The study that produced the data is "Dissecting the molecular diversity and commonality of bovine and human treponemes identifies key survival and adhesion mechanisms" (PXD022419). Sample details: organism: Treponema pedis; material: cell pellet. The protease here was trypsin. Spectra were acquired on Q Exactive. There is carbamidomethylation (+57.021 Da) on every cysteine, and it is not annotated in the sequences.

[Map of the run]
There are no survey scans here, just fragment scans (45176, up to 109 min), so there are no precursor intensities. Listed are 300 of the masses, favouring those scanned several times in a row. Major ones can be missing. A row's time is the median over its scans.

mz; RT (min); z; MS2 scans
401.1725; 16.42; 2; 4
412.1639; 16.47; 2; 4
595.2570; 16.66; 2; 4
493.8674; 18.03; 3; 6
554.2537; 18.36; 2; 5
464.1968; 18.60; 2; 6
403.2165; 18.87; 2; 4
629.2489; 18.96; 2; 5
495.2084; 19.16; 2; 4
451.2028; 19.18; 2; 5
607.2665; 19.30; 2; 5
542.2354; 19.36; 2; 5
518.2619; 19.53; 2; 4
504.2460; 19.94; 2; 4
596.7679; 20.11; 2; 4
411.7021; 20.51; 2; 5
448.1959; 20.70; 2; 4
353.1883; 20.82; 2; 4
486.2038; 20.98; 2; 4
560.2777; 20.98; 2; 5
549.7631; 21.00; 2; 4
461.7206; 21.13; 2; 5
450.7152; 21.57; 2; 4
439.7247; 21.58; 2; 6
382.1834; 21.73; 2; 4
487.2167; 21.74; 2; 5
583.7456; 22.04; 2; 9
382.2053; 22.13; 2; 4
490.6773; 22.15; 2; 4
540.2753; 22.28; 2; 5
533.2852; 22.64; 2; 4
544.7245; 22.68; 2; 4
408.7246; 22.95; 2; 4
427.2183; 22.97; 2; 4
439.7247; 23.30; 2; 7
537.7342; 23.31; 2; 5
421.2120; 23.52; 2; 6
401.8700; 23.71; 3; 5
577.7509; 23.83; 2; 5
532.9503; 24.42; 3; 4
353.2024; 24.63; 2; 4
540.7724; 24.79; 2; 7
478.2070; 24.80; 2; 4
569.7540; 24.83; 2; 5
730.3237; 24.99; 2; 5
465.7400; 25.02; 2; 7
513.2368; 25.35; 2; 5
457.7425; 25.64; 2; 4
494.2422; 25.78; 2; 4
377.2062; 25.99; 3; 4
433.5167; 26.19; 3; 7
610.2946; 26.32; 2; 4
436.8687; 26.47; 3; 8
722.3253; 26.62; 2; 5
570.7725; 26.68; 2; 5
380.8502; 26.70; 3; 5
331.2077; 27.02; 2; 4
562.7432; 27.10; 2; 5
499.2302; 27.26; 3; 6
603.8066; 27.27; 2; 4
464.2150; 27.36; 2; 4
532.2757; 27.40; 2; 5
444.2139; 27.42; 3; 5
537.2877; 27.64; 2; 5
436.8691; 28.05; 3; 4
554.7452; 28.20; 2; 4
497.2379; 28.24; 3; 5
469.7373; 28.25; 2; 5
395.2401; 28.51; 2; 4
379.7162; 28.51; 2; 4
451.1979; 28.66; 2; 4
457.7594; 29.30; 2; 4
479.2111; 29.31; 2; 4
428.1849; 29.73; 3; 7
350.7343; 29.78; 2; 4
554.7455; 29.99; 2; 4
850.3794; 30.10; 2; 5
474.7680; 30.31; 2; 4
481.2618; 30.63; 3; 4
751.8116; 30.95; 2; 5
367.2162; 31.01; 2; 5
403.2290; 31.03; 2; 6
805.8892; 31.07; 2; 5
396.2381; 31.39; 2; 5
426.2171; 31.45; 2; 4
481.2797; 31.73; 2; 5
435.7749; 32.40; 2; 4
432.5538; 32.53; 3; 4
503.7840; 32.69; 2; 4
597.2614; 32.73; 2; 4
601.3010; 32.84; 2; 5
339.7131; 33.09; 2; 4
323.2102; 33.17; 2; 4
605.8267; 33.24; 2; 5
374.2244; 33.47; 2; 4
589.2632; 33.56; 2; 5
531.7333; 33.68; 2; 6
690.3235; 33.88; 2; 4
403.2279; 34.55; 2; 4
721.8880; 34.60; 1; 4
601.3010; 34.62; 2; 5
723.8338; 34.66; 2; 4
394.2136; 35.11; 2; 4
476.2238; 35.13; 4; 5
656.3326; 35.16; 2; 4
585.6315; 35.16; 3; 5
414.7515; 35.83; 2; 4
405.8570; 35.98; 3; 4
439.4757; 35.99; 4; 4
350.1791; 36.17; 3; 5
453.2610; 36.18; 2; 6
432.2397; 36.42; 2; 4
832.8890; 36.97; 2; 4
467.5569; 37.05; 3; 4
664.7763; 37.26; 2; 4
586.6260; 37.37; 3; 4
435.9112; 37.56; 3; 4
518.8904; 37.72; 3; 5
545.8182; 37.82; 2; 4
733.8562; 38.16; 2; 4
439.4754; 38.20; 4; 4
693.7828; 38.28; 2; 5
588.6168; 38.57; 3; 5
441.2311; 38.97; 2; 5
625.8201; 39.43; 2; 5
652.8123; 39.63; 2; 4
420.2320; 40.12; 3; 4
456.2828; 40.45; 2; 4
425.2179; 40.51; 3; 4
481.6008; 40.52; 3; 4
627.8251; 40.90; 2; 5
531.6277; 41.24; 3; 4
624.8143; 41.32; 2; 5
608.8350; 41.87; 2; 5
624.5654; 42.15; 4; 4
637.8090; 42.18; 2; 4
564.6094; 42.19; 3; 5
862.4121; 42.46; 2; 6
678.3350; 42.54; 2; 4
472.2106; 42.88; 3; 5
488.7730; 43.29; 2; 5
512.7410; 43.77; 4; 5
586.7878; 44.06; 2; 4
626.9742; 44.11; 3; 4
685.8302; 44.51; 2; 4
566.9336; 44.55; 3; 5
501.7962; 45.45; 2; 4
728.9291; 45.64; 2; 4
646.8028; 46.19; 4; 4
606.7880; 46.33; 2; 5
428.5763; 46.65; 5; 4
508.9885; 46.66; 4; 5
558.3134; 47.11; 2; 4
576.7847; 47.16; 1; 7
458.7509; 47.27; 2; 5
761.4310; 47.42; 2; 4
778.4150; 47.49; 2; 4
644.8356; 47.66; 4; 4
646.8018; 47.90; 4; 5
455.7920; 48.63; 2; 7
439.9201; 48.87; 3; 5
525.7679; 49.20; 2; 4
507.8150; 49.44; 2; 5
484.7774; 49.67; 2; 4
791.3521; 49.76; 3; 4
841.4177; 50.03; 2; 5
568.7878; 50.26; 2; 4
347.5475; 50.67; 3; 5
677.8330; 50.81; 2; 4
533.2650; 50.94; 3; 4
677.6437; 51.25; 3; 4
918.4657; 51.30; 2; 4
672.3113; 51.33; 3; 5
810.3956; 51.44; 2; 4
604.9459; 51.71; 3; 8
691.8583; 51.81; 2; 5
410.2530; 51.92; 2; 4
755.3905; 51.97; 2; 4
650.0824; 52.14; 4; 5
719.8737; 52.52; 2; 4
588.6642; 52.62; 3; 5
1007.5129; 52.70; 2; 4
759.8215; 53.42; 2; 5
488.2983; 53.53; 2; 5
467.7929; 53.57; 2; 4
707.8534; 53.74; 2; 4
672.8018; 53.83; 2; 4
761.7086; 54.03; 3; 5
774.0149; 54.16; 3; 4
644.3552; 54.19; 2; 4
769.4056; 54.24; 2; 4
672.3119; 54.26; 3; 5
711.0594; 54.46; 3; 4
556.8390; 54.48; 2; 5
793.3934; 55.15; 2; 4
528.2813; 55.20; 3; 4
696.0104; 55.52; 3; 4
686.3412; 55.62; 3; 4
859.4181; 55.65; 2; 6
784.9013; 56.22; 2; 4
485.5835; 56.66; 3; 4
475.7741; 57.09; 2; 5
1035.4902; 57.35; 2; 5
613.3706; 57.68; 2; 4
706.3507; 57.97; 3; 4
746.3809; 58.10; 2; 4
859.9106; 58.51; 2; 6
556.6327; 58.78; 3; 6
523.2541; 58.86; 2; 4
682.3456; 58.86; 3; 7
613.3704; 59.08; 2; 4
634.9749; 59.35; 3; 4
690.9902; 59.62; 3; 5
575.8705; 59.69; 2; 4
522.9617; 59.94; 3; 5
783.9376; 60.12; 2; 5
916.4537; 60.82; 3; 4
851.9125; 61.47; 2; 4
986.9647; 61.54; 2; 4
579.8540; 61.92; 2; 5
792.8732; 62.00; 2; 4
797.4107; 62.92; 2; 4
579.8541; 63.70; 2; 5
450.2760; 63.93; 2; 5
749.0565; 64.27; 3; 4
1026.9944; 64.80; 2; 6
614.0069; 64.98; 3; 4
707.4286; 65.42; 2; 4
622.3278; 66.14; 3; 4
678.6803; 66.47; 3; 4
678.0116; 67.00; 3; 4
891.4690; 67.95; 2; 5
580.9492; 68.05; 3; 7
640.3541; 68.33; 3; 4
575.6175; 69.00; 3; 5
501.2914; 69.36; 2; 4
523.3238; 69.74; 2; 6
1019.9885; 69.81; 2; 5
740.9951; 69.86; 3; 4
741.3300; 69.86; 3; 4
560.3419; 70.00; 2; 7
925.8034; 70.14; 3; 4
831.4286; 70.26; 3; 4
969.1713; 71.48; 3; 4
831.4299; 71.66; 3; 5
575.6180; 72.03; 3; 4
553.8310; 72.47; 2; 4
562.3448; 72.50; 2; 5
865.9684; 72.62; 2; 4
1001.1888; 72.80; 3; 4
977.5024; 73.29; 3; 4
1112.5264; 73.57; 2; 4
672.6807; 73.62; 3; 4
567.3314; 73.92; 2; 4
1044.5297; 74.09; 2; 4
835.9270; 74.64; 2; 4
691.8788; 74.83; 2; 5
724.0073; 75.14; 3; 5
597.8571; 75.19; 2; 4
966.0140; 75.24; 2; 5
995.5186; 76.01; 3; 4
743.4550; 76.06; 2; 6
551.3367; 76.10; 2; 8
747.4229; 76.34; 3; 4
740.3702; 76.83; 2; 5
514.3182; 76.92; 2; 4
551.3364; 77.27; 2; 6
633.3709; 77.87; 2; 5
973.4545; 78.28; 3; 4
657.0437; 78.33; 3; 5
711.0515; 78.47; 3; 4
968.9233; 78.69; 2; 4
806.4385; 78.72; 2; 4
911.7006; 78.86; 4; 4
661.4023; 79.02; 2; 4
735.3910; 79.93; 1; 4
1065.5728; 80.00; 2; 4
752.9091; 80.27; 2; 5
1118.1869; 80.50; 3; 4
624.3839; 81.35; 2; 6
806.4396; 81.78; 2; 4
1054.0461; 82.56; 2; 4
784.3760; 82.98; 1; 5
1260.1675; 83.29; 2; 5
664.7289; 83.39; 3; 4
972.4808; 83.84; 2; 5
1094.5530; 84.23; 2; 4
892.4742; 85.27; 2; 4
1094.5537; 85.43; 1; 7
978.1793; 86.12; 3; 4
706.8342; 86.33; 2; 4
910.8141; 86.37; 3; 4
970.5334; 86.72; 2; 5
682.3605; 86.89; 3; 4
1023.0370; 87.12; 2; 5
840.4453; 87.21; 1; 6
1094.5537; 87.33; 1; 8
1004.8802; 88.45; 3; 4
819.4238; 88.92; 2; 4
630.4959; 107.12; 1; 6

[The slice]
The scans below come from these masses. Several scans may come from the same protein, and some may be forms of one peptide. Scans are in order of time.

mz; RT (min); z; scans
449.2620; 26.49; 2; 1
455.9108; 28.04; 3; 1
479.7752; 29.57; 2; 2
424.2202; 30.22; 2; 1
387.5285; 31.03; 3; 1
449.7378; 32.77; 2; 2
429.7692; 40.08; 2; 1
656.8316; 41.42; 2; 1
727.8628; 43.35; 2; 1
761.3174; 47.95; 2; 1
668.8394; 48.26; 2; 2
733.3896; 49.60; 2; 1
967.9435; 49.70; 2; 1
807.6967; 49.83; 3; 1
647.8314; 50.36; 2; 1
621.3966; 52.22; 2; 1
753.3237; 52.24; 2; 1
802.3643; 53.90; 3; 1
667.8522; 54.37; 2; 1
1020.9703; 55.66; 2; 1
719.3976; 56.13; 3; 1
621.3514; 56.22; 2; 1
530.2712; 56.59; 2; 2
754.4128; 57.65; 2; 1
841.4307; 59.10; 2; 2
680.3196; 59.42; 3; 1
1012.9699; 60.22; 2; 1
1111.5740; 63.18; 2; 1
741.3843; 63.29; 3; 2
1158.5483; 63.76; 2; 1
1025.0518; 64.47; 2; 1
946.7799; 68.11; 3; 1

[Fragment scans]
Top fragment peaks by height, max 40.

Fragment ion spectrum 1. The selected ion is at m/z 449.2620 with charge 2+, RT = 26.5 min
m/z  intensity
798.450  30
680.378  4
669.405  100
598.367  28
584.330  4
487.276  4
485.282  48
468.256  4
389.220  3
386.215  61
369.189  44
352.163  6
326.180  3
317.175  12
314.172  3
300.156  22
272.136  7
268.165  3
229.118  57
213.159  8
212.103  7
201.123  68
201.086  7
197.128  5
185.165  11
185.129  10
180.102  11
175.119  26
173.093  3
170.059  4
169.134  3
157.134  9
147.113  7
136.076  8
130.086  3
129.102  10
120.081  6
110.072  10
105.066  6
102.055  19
Interpretation: VEAIVPNR [0.99]
Assigned peaks: 102.055 immonium E; 157.134 int. AI-CO; 169.134 int. VP-CO; 173.093 int. EA-CO; 175.119 y1; 185.129 int. AI; 185.165 int. IV-CO; 197.128 int. VP; 201.086 int. EA; 201.123 a2; 212.103 int. PN; 213.159 int. IV; 229.118 b2; 272.136 y2-NH3; 300.156 b3; 314.172 int. EAI; 369.189 y3-NH3; 386.215 y3; 468.256 y4-NH3; 485.282 y4; 598.367 y5; 669.405 y6; 798.450 y7

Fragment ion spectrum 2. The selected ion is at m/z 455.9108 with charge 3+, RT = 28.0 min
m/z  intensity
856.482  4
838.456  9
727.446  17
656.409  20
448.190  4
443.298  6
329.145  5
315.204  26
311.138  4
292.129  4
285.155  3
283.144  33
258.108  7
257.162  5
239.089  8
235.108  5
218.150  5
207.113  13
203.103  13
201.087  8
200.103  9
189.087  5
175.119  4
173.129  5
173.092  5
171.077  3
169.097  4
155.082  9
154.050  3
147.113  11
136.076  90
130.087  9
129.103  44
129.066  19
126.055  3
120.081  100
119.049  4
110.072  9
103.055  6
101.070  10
Interpretation: FYAGAEAGGVKPAK [0.99]
Assigned peaks: 101.070 int. AG-CO; 120.081 immonium F; 129.066 int. AG; 129.103 y1-H2O; 130.087 y1-NH3; 136.076 immonium Y; 147.113 y1; 169.097 int. PA; 173.092 int. AE-CO; 200.103 int. AGA; 201.087 int. AE; 207.113 int. YA-CO; 218.150 y2; 235.108 int. YA; 258.108 int. GAE; 283.144 a2; 285.155 int. AGGV; 292.129 int. YAG; 311.138 b2; 315.204 y3; 329.145 int. AGAE; 443.298 y4; 656.409 y7; 727.446 y8; 856.482 y9

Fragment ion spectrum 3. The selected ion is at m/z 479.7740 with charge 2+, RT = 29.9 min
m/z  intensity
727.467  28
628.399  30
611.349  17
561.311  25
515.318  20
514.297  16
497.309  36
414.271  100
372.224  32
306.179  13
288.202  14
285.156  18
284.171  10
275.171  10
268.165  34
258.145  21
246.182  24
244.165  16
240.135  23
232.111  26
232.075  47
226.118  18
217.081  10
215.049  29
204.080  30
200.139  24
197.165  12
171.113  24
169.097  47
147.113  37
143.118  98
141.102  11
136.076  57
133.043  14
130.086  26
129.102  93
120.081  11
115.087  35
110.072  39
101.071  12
Interpretation: ACVLTPAVK [0.99]
Assigned peaks: 129.102 y1-H2O; 130.086 y1-NH3; 133.043 immonium C(cam); 147.113 y1; 204.080 a2; 232.075 b2; 246.182 y2; 268.165 int. PAV; 414.271 y4; 497.309 y5-H2O; 515.318 y5; 628.399 y6; 727.467 y7

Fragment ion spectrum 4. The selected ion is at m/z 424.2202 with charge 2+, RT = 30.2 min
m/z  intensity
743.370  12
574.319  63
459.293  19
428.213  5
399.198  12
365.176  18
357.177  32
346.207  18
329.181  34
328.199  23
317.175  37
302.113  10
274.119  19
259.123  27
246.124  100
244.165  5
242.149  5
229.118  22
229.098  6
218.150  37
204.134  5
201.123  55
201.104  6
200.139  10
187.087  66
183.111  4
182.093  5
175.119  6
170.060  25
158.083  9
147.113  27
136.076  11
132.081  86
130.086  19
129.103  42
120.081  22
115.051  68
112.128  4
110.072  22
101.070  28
Interpretation: SWDIQAK [0.99]
Assigned peaks: 101.070 immonium Q; 129.103 y1-H2O; 130.086 y1-NH3; 147.113 y1; 200.139 y2-H2O; 201.123 y2-NH3; 218.150 y2; 246.124 a2; 274.119 b2; 328.199 y3-H2O; 329.181 y3-NH3; 346.207 y3; 357.177 int. DIQ; 428.213 int. DIQA; 459.293 y4; 574.319 y5; 743.370 y6-NH3

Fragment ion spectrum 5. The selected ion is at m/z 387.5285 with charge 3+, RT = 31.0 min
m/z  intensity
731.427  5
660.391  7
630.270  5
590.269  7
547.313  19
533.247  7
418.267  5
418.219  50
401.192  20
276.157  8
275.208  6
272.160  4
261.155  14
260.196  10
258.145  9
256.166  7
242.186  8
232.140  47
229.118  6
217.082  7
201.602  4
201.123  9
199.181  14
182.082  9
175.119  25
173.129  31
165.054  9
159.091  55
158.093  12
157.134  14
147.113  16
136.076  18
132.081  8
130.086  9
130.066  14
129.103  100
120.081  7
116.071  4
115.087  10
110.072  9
Interpretation: IKVDDGDWGR [0.99]
Assigned peaks: 158.093 y1-NH3; 159.091 immonium W; 175.119 y1; 232.140 y2; 242.186 b2; 401.192 y3-NH3; 418.219 y3; 533.247 y4; 590.269 y5

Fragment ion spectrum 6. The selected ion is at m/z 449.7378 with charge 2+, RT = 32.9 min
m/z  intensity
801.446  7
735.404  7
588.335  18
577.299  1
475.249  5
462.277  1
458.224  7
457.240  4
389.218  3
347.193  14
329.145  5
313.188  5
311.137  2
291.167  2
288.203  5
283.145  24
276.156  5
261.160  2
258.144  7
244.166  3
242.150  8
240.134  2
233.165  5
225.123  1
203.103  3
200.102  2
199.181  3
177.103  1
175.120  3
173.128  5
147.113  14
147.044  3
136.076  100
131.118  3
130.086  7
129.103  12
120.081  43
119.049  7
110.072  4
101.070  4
Interpretation: YFLQAEK [0.50]; alternatively YFIQAEK [0.50]
The sequence fits with Ile and with Leu.
Assigned peaks for the first candidate: 101.070 immonium Q; 120.081 immonium F; 129.103 y1-H2O; 130.086 y1-NH3; 136.076 immonium Y; 147.113 y1; 200.102 int. QA; 233.165 int. FL-CO; 242.150 int. LQ; 258.144 y2-H2O; 261.160 int. FL; 276.156 y2; 283.145 a2; 311.137 b2; 313.188 int. LQA; 329.145 int. QAE; 347.193 y3; 389.218 int. FLQ; 457.240 y4-H2O; 458.224 y4-NH3; 475.249 y4; 588.335 y5; 735.404 y6

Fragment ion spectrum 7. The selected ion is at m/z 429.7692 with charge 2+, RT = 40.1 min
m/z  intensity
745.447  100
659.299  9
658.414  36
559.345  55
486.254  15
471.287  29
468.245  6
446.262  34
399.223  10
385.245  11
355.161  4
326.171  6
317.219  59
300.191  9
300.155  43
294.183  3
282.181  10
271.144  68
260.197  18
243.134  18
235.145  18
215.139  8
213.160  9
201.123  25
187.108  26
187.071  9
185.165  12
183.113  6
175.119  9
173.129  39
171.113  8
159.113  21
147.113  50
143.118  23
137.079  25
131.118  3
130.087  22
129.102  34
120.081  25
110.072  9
Interpretation: ISVLEGIK [0.99]
Assigned peaks: 129.102 y1-H2O; 130.087 y1-NH3; 143.118 int. GI-CO; 147.113 y1; 159.113 int. SV-CO; 171.113 int. GI; 173.129 a2; 183.113 b2-H2O; 185.165 int. VL-CO; 187.071 int. EG; 187.108 int. SV; 201.123 b2; 213.160 int. VL; 215.139 int. LE-CO; 243.134 int. LE; 260.197 y2; 282.181 b3-H2O; 300.155 int. LEG; 300.191 b3; 317.219 y3; 399.223 int. VLEG; 446.262 y4; 559.345 y5; 658.414 y6; 745.447 y7

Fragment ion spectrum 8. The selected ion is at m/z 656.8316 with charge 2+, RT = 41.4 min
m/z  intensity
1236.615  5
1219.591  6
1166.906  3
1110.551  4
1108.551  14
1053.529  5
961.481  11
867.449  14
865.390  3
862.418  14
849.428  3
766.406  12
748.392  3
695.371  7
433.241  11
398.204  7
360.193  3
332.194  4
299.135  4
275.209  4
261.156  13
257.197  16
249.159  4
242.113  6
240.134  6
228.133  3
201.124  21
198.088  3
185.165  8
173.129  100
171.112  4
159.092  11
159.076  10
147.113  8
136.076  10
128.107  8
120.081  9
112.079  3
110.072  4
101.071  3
Interpretation: TGTWTAYVTAGGK [0.99]
Assigned peaks: 136.076 immonium Y; 147.113 y1; 159.076 b2; 159.092 immonium W; 242.113 b3-H2O; 261.156 y3; 332.194 y4; 433.241 y5; 695.371 y7; 748.392 y8-H2O; 766.406 y8; 862.418 b8-H2O; 867.449 y9; 1053.529 y10

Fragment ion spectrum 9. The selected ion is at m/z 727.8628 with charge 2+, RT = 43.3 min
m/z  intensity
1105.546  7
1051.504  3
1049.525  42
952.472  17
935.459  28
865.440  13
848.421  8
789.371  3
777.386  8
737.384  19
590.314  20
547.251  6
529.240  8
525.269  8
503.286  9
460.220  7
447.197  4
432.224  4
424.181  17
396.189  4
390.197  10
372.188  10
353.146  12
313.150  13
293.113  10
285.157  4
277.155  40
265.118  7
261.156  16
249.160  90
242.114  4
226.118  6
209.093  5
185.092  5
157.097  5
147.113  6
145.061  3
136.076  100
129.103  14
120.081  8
Interpretation: IYEPSGAFSIENK [0.99]
Assigned peaks: 120.081 immonium F; 129.103 y1-H2O; 136.076 immonium Y; 145.061 int. SG; 147.113 y1; 157.097 int. PS-CO; 185.092 int. PS; 242.114 int. PSG; 249.160 a2; 261.156 y2; 265.118 int. YE-CO; 277.155 b2; 293.113 int. YE; 313.150 int. PSGA; 372.188 y3-H2O; 390.197 y3; 460.220 int. PSGAF; 503.286 y4; 525.269 y10 2+; 547.251 int. PSGAFS; 590.314 y5; 737.384 y6; 848.421 y8-NH3; 865.440 y8; 935.459 y9-NH3; 952.472 y9; 1049.525 y10

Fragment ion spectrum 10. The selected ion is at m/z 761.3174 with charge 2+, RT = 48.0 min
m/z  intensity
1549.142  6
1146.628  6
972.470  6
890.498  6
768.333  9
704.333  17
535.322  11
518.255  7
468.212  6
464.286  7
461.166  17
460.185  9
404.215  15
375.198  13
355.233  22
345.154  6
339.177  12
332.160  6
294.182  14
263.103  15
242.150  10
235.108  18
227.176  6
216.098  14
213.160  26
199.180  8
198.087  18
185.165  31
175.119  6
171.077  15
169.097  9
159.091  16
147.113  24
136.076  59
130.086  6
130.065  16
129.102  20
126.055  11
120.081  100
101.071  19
Interpretation: QSFDFEWNSSM(+15.99)K [0.90]
Assigned peaks: 101.071 a1; 120.081 immonium F; 129.102 y1-H2O; 130.086 y1-NH3; 147.113 y1; 159.091 immonium W; 198.087 b2-H2O; 216.098 b2; 345.154 b3-H2O; 404.215 y4-CH4SO; 460.185 b4-H2O; 461.166 b4-NH3; 468.212 y4; 518.255 y5-CH4SO; 704.333 y6-CH4SO; 768.333 y6

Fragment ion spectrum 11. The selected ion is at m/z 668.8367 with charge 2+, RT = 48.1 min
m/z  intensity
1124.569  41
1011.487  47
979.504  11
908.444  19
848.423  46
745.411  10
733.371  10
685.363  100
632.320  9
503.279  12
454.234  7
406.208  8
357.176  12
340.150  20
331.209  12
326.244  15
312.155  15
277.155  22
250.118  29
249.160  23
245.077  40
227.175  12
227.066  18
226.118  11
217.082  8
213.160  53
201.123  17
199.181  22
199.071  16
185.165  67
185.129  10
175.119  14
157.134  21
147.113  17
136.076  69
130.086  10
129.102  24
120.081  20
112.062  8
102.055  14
Interpretation: EDIAYIENLEK [0.99]
Assigned peaks: 102.055 a1; 129.102 y1-H2O; 130.086 y1-NH3; 136.076 immonium Y; 147.113 y1; 217.082 a2; 227.066 b2-H2O; 245.077 b2; 340.150 b3-H2O; 357.176 int. IEN; 503.279 y4; 632.320 y5; 745.411 y6; 979.504 y8
Likely also present: LVIYYPQEVGR (2+), giving 175.119 y1; 213.160 b2; 326.244 b3; 331.209 y3; 685.363 y6; 848.423 y7; 1011.487 y8; 1124.569 y9

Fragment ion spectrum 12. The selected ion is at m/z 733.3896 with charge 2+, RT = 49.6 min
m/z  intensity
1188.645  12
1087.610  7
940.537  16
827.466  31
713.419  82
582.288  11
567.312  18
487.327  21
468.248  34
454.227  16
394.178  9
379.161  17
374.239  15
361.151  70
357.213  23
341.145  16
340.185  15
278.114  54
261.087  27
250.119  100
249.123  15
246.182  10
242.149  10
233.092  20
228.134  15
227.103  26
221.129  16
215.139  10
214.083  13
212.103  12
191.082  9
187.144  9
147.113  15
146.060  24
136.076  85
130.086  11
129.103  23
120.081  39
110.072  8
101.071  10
Interpretation: NYTFINPELQVK [0.99]
Assigned peaks: 101.071 immonium Q; 120.081 immonium F; 129.103 y1-H2O; 130.086 y1-NH3; 136.076 immonium Y; 147.113 y1; 212.103 int. NP; 221.129 int. TF-CO; 227.103 int. PE; 228.134 int. IN; 242.149 int. LQ; 246.182 y2; 249.123 int. TF; 250.119 a2; 261.087 b2-NH3; 278.114 b2; 340.185 int. PEL; 341.145 int. NPE; 357.213 y6 2+; 361.151 b3-H2O; 374.239 y3; 379.161 b3; 454.227 int. INPE; 468.248 int. PELQ; 487.327 y4; 567.312 int. PELQV; 713.419 y6; 827.466 y7; 940.537 y8; 1087.610 y9; 1188.645 y10

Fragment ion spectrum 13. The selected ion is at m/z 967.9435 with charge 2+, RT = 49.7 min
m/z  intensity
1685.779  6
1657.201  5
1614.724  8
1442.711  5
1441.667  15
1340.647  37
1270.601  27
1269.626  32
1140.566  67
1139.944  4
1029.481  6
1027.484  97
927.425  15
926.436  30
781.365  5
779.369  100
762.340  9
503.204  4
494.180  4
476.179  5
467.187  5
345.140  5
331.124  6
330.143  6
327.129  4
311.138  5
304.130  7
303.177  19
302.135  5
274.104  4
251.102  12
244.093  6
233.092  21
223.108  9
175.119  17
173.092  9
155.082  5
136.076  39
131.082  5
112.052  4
Interpretation: YSAGDTAEITFPSYEGAR [0.99]
Assigned peaks: 136.076 immonium Y; 155.082 int. TA-H2O; 173.092 int. TA; 175.119 y1; 223.108 a2; 233.092 b2-H2O; 244.093 int. AGD; 251.102 b2; 274.104 int. GDT; 302.135 int. TAE; 303.177 y3; 304.130 b3-H2O; 331.124 int. SAGD; 345.140 int. AGDT; 476.179 b5-H2O; 762.340 y7-NH3; 779.369 y7; 926.436 y8; 1027.484 y9; 1140.566 y10; 1340.647 y12

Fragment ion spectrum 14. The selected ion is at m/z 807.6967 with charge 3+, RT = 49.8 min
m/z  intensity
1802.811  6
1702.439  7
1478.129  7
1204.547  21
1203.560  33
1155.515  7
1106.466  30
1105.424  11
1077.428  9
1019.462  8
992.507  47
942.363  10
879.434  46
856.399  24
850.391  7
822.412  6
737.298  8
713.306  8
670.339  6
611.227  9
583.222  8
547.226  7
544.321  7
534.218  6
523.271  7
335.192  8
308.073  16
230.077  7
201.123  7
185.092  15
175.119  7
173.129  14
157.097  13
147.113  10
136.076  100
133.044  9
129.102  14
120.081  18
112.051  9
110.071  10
Interpretation: DNPM(+15.99)HPAYYLPSYGEFSTTSK [0.99]
Assigned peaks: 110.071 immonium H; 120.081 immonium F; 129.102 y1-H2O; 136.076 immonium Y; 147.113 y1; 157.097 int. PS-CO; 185.092 int. PS; 230.077 b2; 335.192 y3; 523.271 y5; 534.218 int. PSYGE; 547.226 b5-CH4SO; 611.227 b5; 670.339 y6; 713.306 int. PM(+15.99)HPAY; 856.399 y8; 942.363 b8; 1019.462 y9; 1105.424 b9; 1203.560 y11
Likely also present: VTCM(+15.99)ILGYDIQAGR (2+), giving 175.119 y1; 201.123 b2; 544.321 y5; 822.412 y7; 879.434 y8; 992.507 y9

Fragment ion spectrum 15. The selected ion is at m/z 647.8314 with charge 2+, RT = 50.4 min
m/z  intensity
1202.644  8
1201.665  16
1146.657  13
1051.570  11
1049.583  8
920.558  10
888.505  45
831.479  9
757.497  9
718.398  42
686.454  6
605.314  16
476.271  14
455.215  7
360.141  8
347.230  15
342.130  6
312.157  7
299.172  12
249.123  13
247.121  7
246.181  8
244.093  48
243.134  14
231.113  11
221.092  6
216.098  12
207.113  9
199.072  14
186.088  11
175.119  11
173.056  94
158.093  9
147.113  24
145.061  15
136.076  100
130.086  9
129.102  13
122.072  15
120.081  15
Interpretation: DGAYGIIEETVK [0.99]
Assigned peaks: 129.102 y1-H2O; 130.086 y1-NH3; 136.076 immonium Y; 145.061 a2; 147.113 y1; 173.056 b2; 216.098 a3; 221.092 int. YG; 243.134 int. IE; 244.093 b3; 246.181 y2; 342.130 int. EET-H2O; 347.230 y3; 360.141 int. EET; 476.271 y4; 605.314 y5; 718.398 y6; 831.479 y7; 888.505 y8; 1051.570 y9

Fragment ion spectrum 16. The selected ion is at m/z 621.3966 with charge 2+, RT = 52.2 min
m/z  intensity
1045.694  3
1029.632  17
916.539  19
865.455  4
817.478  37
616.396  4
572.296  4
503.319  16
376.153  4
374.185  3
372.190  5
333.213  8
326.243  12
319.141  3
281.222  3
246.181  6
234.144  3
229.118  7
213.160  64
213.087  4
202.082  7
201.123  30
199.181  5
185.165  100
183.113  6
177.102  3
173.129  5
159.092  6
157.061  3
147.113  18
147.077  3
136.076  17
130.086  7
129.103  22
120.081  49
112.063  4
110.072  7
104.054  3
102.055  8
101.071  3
Interpretation: VILVSNIGLSVK [0.99]
Assigned peaks: 129.103 y1-H2O; 130.086 y1-NH3; 147.113 y1; 173.129 int. LS-CO; 183.113 int. LS-H2O; 185.165 a2; 201.123 int. LS; 202.082 int. SN; 213.160 b2; 246.181 y2; 326.243 b3; 333.213 y3; 372.190 int. SNIG; 503.319 y5; 817.478 y8; 916.539 y9; 1029.632 y10

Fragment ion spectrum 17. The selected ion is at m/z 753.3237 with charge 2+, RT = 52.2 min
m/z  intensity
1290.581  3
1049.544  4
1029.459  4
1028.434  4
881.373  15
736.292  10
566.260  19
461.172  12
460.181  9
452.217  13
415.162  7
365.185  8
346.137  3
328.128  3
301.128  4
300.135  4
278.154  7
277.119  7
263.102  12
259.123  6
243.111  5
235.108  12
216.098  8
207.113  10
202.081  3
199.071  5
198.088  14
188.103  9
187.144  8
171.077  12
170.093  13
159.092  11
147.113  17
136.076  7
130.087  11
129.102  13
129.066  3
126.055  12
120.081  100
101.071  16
Against scan 10, the neutral mass is about 15.99 Da lighter. Recurring here: scan 10's b2 and y1. Shifted by that mass: that scan's y4 to 452.217.
Interpretation: QSFDFEWNSSMK [0.99]
Assigned peaks: 101.071 a1; 120.081 immonium F; 129.102 y1-H2O; 130.087 y1-NH3; 147.113 y1; 159.092 immonium W; 188.103 a2; 198.088 b2-H2O; 199.071 b2-NH3; 202.081 int. NS; 207.113 int. SF-CO; 216.098 b2; 235.108 int. SF; 263.102 int. FD; 277.119 int. FE; 278.154 y2; 301.128 int. WN; 346.137 b3-NH3; 365.185 y3; 452.217 y4; 460.181 b4-H2O; 566.260 y5; 736.292 b6-H2O

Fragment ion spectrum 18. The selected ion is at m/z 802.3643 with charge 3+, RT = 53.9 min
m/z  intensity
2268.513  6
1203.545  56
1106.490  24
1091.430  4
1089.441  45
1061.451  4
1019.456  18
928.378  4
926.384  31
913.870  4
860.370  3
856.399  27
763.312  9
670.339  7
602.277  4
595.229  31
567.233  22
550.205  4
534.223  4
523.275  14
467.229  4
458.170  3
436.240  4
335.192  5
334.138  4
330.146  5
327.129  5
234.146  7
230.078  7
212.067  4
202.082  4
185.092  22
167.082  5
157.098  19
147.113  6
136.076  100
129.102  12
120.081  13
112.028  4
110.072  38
Compared with scan 14, the neutral mass is about 16.00 Da lighter. Shared peaks include scan 14's b2, y1, y3, y5, y6, y8, y9 and y11. Shifted by that mass: that scan's b5 to 595.229, b8 to 926.384, b9 to 1089.441.
Interpretation: DNPMHPAYYLPSYGEFSTTSK [0.99]
Assigned peaks: 110.072 immonium H; 120.081 immonium F; 129.102 y1-H2O; 136.076 immonium Y; 147.113 y1; 157.098 int. PS-CO; 167.082 int. PS-H2O; 185.092 int. PS; 202.082 a2; 212.067 b2-H2O; 230.078 b2; 234.146 y2; 327.129 b3; 334.138 int. GEF; 335.192 y3; 436.240 y4; 458.170 b4; 523.275 y5; 567.233 a5; 595.229 b5; 602.277 y11 2+; 670.339 y6; 763.312 b7; 856.399 y8; 926.384 b8; 1019.456 y9; 1061.451 a9; 1089.441 b9; 1106.490 y10; 1203.545 y11

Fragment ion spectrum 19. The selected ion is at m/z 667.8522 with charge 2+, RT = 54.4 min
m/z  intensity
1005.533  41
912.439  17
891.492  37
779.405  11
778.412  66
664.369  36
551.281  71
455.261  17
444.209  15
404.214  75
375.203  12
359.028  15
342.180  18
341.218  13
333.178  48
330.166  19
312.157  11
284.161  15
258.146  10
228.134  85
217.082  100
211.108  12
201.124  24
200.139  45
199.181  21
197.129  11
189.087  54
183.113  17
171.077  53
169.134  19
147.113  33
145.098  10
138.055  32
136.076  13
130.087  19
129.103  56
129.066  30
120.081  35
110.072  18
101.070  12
Interpretation: TDINLNLFAGEK [0.99]
Assigned peaks: 101.070 int. AG-CO; 120.081 immonium F; 129.066 int. AG; 129.103 y1-H2O; 130.087 y1-NH3; 147.113 y1; 189.087 a2; 200.139 int. IN-CO; 217.082 b2; 228.134 int. IN; 258.146 y2-H2O; 312.157 b3-H2O; 330.166 b3; 333.178 y3; 341.218 int. INL; 342.180 int. NLN; 375.203 int. NLF; 404.214 y4; 444.209 b4; 455.261 int. INLN; 551.281 y5; 664.369 y6; 778.412 y7; 891.492 y8; 1005.533 y9

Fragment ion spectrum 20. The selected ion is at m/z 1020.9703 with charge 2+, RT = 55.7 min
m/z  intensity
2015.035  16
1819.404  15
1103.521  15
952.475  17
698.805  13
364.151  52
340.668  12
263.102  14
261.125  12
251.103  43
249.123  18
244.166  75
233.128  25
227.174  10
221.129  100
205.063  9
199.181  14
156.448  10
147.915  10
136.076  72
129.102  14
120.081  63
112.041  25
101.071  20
Interpretation: TFDYSPYSQYVGM(+15.99)EIPK [0.90]
Assigned peaks: 101.071 immonium Q; 120.081 immonium F; 129.102 y1-H2O; 136.076 immonium Y; 205.063 int. GM(+15.99); 221.129 a2; 233.128 int. PY-CO; 244.166 y2; 249.123 b2; 251.103 int. YS; 261.125 int. PY; 263.102 int. FD; 364.151 b3; 952.475 y8

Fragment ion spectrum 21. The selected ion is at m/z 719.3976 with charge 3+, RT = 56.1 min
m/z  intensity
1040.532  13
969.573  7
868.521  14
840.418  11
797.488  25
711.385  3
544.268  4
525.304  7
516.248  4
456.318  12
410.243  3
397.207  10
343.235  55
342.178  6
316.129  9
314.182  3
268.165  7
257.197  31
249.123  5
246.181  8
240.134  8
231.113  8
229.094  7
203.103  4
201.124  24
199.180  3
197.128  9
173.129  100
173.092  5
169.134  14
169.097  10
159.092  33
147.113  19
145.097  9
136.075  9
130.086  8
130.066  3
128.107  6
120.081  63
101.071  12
Interpretation: TVWEKPAVEFTAGGNILPVK [0.99]
Assigned peaks: 120.081 immonium F; 130.086 y1-NH3; 145.097 int. TA-CO; 147.113 y1; 159.092 immonium W; 169.097 int. PA; 169.134 int. PV-CO; 173.092 int. TA; 173.129 a2; 197.128 int. PV; 201.124 b2; 229.094 int. GGN; 231.113 int. FT-H2O; 246.181 y2; 249.123 int. FT; 268.165 int. PAV; 316.129 int. WE; 342.178 int. GGNI; 343.235 y3; 397.207 int. PAVE; 456.318 y4; 516.248 b4; 797.488 y8; 868.521 y9; 969.573 y10; 1040.532 b9

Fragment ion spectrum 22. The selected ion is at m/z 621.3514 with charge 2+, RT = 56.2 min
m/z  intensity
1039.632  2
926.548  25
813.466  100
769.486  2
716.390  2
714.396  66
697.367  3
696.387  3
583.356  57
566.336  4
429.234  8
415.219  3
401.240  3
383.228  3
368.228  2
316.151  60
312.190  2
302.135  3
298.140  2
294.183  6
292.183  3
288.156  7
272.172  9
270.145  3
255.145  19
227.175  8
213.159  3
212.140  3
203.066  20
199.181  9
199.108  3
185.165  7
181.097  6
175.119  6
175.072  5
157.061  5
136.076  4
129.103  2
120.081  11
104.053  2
Interpretation: SDLIVMPTLPR [0.99]
Assigned peaks: 104.053 immonium M; 175.072 a2; 175.119 y1; 181.097 int. PT-H2O; 185.165 int. IV-CO; 199.108 int. PT; 199.181 int. LI-CO; 203.066 b2; 213.159 int. IV; 227.175 int. LI; 255.145 y2-NH3; 272.172 y2; 288.156 a3; 292.183 y5 2+; 294.183 int. PTL-H2O; 298.140 b3-H2O; 312.190 int. PTL; 316.151 b3; 368.228 y3-NH3; 401.240 a4; 429.234 b4; 566.336 y5-NH3; 583.356 y5; 696.387 y6-H2O; 697.367 y6-NH3; 714.396 y6; 813.466 y7; 926.548 y8; 1039.632 y9

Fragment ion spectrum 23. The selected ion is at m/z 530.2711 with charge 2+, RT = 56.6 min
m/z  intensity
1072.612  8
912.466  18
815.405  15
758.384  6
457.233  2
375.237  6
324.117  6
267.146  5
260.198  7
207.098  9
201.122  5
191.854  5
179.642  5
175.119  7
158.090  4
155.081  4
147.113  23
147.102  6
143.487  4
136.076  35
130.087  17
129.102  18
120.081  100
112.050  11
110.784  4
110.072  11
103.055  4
Interpretation: FPGGMFYLK [0.95]
Assigned peaks: 120.081 immonium F; 129.102 y1-H2O; 130.087 y1-NH3; 136.076 immonium Y; 147.113 y1; 155.081 int. PG; 260.198 y2; 758.384 y6; 815.405 y7; 912.466 y8

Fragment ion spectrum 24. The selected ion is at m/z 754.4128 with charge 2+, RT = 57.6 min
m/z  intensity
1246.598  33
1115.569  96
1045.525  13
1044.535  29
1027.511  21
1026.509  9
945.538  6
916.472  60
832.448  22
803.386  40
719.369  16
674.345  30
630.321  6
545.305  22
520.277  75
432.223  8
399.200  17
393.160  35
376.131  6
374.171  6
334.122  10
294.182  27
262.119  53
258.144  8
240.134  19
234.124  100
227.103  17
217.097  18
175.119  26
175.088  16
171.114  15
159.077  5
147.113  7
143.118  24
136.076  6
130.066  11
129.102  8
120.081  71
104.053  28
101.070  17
Interpretation: GLSASFIIAQPEFK [0.99]
Assigned peaks: 101.070 immonium Q; 120.081 immonium F; 129.102 y1-H2O; 143.118 a2; 147.113 y1; 171.114 b2; 240.134 b3-H2O; 258.144 b3; 294.182 y2; 374.171 int. PEF; 520.277 y4; 630.321 y5-H2O; 719.369 y6; 832.448 y7; 945.538 y8
Likely also present: NFMAQLEELQER (2+), giving 175.119 y1; 262.119 b2; 393.160 b3; 432.223 y3; 545.305 y4; 674.345 y5; 803.386 y6; 916.472 y7; 1044.535 y8; 1115.569 y9

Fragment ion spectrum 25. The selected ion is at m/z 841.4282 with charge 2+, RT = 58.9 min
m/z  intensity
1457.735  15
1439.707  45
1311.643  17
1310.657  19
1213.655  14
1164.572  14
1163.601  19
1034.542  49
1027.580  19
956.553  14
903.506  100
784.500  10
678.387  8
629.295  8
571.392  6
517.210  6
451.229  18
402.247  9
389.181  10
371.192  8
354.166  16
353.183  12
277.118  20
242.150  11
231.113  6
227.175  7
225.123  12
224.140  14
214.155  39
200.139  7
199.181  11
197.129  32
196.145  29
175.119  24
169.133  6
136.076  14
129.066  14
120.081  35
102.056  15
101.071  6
Interpretation: QIEFEMPQYIGAVR selected as M+1 [0.99]
Assigned peaks: 101.071 a1; 102.056 immonium E; 120.081 immonium F; 129.066 int. GA; 136.076 immonium Y; 175.119 y1; 214.155 a2; 224.140 b2-H2O; 225.123 b2-NH3; 242.150 b2; 277.118 int. EF; 353.183 b3-H2O; 354.166 b3-NH3; 371.192 b3; 389.181 int. PQY; 402.247 y4; 629.295 b5-H2O; 678.387 y6; 903.506 y8; 1034.542 y9; 1163.601 y10; 1310.657 y11; 1439.707 y12

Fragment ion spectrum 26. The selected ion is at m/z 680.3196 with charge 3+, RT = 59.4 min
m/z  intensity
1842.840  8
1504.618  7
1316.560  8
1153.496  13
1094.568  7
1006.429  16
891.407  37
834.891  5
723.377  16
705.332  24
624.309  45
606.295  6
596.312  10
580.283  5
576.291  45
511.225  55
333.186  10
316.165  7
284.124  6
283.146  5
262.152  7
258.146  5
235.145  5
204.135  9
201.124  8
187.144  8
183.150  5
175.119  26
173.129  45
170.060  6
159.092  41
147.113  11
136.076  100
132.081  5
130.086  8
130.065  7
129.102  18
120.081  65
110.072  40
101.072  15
Interpretation: HSSAQIVYFDWEGWASR [0.99]
Assigned peaks: 101.072 immonium Q; 110.072 immonium H; 120.081 immonium F; 136.076 immonium Y; 159.092 immonium W; 175.119 y1; 262.152 y2; 316.165 y3-NH3; 333.186 y3; 511.225 b5; 576.291 y5; 596.312 a6; 606.295 b6-H2O; 624.309 b6; 705.332 y6; 723.377 b7; 891.407 y7; 1006.429 y8; 1153.496 y9; 1316.560 y10

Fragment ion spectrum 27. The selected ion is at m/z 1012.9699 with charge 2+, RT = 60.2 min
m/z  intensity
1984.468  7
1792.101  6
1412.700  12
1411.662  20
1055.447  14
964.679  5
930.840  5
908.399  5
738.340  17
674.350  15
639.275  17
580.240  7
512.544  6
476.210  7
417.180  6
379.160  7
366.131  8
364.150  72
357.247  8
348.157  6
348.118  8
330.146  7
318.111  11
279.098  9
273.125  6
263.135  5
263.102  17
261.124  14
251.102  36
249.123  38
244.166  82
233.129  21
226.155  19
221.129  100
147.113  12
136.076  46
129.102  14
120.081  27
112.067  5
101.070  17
Compared with scan 20, this peptide measures about 16.00 Da lighter. Recurring here: scan 20's b2, b3 and y2.
Interpretation: TFDYSPYSQYVGMEIPK [0.90]
Assigned peaks: 101.070 immonium Q; 120.081 immonium F; 129.102 y1-H2O; 136.076 immonium Y; 147.113 y1; 221.129 a2; 226.155 y2-H2O; 233.129 int. PY-CO; 244.166 y2; 249.123 b2; 251.102 int. YS; 261.124 int. PY; 263.102 int. FD; 279.098 int. DY; 318.111 int. GME; 330.146 int. YSP-H2O; 348.118 int. DYS-H2O; 348.157 int. YSP; 357.247 y3; 364.150 b3; 366.131 int. DYS; 379.160 int. YSQ; 417.180 int. VGME; 476.210 int. PYSQ; 639.275 int. PYSQY; 674.350 y6

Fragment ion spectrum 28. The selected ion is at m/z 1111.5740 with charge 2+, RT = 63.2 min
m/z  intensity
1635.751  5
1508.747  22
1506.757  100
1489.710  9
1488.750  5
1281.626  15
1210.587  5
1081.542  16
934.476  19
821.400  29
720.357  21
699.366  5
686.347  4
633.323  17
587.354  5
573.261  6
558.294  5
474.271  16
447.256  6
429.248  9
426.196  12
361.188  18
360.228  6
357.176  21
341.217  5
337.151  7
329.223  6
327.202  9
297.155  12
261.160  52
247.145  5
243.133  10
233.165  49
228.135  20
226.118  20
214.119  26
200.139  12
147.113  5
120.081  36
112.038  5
Interpretation: LFVNLEPQAEFLTSGENSVK [0.99]
Assigned peaks: 120.081 immonium F; 147.113 y1; 200.139 int. NL-CO; 214.119 int. VN; 226.118 int. PQ; 228.135 int. NL; 233.165 a2; 243.133 int. LE; 247.145 int. FV; 261.160 b2; 297.155 int. PQA; 327.202 int. VNL; 357.176 int. NLE; 360.228 b3; 361.188 int. FVN; 426.196 int. EPQA; 429.248 y4-H2O; 447.256 y4; 474.271 b4; 558.294 y5-H2O; 587.354 b5; 633.323 y6; 686.347 int. PQAEFL; 699.366 b6-NH3; 720.357 y7; 821.400 y8; 934.476 y9; 1081.542 y10; 1210.587 y11; 1281.626 y12; 1488.750 y14-H2O; 1489.710 y14-NH3; 1506.757 y14

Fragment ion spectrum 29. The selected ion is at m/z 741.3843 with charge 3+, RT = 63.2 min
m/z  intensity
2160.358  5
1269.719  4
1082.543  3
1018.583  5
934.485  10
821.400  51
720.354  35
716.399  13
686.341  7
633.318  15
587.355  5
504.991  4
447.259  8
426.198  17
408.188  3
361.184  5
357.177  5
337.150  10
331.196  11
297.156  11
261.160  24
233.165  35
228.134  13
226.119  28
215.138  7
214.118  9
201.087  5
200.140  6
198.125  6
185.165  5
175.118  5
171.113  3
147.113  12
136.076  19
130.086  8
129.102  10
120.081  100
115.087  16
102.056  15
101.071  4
Same neutral mass as scan 28, in a different charge state and at about the same time. Shared peaks include scan 28's b2, b5, y1, y4, y6, y7, y8 and y9.
Interpretation: LFVNLEPQAEFLTSGENSVK [0.90]
Assigned peaks: 101.071 immonium Q; 102.056 immonium E; 120.081 immonium F; 129.102 y1-H2O; 130.086 y1-NH3; 147.113 y1; 198.125 int. PQ-CO; 200.140 int. NL-CO; 201.087 int. AE; 214.118 int. VN; 215.138 int. LT; 226.119 int. PQ; 228.134 int. NL; 233.165 a2; 261.160 b2; 297.156 int. PQA; 357.177 int. NLE; 361.184 int. FVN; 426.198 int. EPQA; 447.259 y4; 587.355 b5; 633.318 y6; 716.399 b6; 720.354 y7; 821.400 y8; 934.485 y9

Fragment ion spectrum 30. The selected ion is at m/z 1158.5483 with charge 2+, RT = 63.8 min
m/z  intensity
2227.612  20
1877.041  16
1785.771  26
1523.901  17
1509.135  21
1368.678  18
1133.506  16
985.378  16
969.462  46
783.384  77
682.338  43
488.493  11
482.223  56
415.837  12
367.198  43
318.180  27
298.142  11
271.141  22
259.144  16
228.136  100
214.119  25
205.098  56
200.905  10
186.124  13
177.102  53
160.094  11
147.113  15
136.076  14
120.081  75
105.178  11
Interpretation: GFINVTSSGGYTYWTSIDGYK [0.90]
Assigned peaks: 120.081 immonium F; 136.076 immonium Y; 147.113 y1; 177.102 a2; 186.124 int. NV-CO; 205.098 b2; 214.119 int. NV; 318.180 b3; 367.198 y3; 482.223 y4; 682.338 y6; 783.384 y7; 969.462 y8; 1785.771 y16

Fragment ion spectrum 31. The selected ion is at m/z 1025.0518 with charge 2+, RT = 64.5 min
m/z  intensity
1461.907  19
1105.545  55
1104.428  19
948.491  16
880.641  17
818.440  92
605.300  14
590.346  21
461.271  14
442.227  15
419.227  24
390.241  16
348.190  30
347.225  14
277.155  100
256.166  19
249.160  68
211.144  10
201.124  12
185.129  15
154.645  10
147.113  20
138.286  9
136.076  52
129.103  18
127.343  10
Interpretation: LYIAAADLISAEPMSGVTVK [0.90]
Assigned peaks: 129.103 y1-H2O; 136.076 immonium Y; 147.113 y1; 185.129 int. IA; 201.124 int. IS; 249.160 a2; 256.166 int. IAA; 277.155 b2; 347.225 y3; 348.190 int. YIA; 390.241 b3; 419.227 int. YIAA; 461.271 b4; 590.346 y6; 818.440 y8; 1105.545 y11

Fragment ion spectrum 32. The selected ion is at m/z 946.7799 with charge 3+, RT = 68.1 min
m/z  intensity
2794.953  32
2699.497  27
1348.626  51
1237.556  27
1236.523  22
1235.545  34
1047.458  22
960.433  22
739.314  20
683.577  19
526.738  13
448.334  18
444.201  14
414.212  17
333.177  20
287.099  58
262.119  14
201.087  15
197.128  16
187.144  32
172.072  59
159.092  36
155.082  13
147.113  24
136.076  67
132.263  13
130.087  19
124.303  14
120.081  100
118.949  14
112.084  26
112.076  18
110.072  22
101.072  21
Interpretation: NGDFNWITLQSDVLSTSHFEVDGEK [0.90]
Assigned peaks: 101.072 immonium Q; 110.072 immonium H; 120.081 immonium F; 130.087 y1-NH3; 147.113 y1; 159.092 immonium W; 172.072 b2; 262.119 int. FN; 287.099 b3; 333.177 y3; 414.212 int. NWI; 960.433 y8; 1047.458 y9; 1235.545 y11; 1348.626 y12

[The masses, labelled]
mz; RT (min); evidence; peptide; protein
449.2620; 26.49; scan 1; VEAIVPNR; Alpha-2-macroglobulin domain-containing protein (S6A540)
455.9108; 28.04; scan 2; FYAGAEAGGVKPAK; Alpha-2-macroglobulin domain-containing protein (S6A540)
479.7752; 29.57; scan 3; ACVLTPAVK; Alpha-2-macroglobulin domain-containing protein (S6A540)
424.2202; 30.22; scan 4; SWDIQAK; Alpha-2-macroglobulin domain-containing protein (S6A540)
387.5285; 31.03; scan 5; IKVDDGDWGR; Alpha-2-macroglobulin domain-containing protein (S6A540)
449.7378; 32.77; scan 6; YFLQAEK (I or L uncertain); Alpha-2-macroglobulin domain-containing protein (S6A540)
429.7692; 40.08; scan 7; ISVLEGIK; Alpha-2-macroglobulin domain-containing protein (S6A540)
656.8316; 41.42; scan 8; TGTWTAYVTAGGK; Alpha-2-macroglobulin domain-containing protein (S6A540)
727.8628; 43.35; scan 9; IYEPSGAFSIENK; Alpha-2-macroglobulin domain-containing protein (S6A540)
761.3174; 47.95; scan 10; QSFDFEWNSSM(+15.99)K; Alpha-2-macroglobulin domain-containing protein (S6A540)
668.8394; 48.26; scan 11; EDIAYIENLEK; Alpha-2-macroglobulin domain-containing protein (S6A540)
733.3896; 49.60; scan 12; NYTFINPELQVK; Alpha-2-macroglobulin domain-containing protein (S6A540)
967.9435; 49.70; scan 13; YSAGDTAEITFPSYEGAR; Alpha-2-macroglobulin domain-containing protein (S6A540)
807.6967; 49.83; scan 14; DNPM(+15.99)HPAYYLPSYGEFSTTSK; Alpha-2-macroglobulin domain-containing protein (S6A540)
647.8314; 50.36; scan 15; DGAYGIIEETVK; Alpha-2-macroglobulin domain-containing protein (S6A540)
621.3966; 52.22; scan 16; VILVSNIGLSVK; Alpha-2-macroglobulin domain-containing protein (S6A540)
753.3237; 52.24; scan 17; QSFDFEWNSSMK; Alpha-2-macroglobulin domain-containing protein (S6A540)
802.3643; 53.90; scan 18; DNPMHPAYYLPSYGEFSTTSK; Alpha-2-macroglobulin domain-containing protein (S6A540)
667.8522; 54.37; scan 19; TDINLNLFAGEK; Alpha-2-macroglobulin domain-containing protein (S6A540)
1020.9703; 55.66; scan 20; TFDYSPYSQYVGM(+15.99)EIPK; Alpha-2-macroglobulin domain-containing protein (S6A540)
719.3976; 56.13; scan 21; TVWEKPAVEFTAGGNILPVK; Alpha-2-macroglobulin domain-containing protein (S6A540)
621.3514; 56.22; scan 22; SDLIVMPTLPR; Alpha-2-macroglobulin domain-containing protein (S6A540)
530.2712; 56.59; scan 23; FPGGMFYLK; Alpha-2-macroglobulin domain-containing protein (S6A540)
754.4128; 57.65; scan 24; GLSASFIIAQPEFK; Alpha-2-macroglobulin domain-containing protein (S6A540)
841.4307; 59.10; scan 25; QIEFEMPQYIGAVR selected as M+1; Alpha-2-macroglobulin domain-containing protein (S6A540)
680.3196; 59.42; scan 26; HSSAQIVYFDWEGWASR; Alpha-2-macroglobulin domain-containing protein (S6A540)
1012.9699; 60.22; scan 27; TFDYSPYSQYVGMEIPK; Alpha-2-macroglobulin domain-containing protein (S6A540)
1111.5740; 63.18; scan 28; LFVNLEPQAEFLTSGENSVK; Alpha-2-macroglobulin domain-containing protein (S6A540)
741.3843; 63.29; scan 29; LFVNLEPQAEFLTSGENSVK; Alpha-2-macroglobulin domain-containing protein (S6A540)
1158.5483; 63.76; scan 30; GFINVTSSGGYTYWTSIDGYK; Alpha-2-macroglobulin domain-containing protein (S6A540)
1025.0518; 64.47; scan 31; LYIAAADLISAEPMSGVTVK; Alpha-2-macroglobulin domain-containing protein (S6A540)
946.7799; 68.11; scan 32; NGDFNWITLQSDVLSTSHFEVDGEK; Alpha-2-macroglobulin domain-containing protein (S6A540)

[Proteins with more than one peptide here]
- Scans 1, 2, 3, 4, 5, 6, 7, 8, 9, 10, 11, 12, 13, 14, 15, 16, 17, 18, 19, 20, 21, 22, 23, 24, 25, 26, 27, 28, 29, 30, 31 and 32: 28 peptides of Alpha-2-macroglobulin domain-containing protein (TPE_2584, S6A540, Treponema pedis). These scans cover residues 69-88, 131-144, 279-299, 315-322, 339-358, 411-422, 439-447, 507-539, 546-565, 594-625, 703-715, 723-750, 784-795, 812-823, 836-865, 933-939, 947-956, 968-984, 1004-1021, 1216-1229, 1237-1248, 1251-1261 and 1327-1340 of its 1869 residues.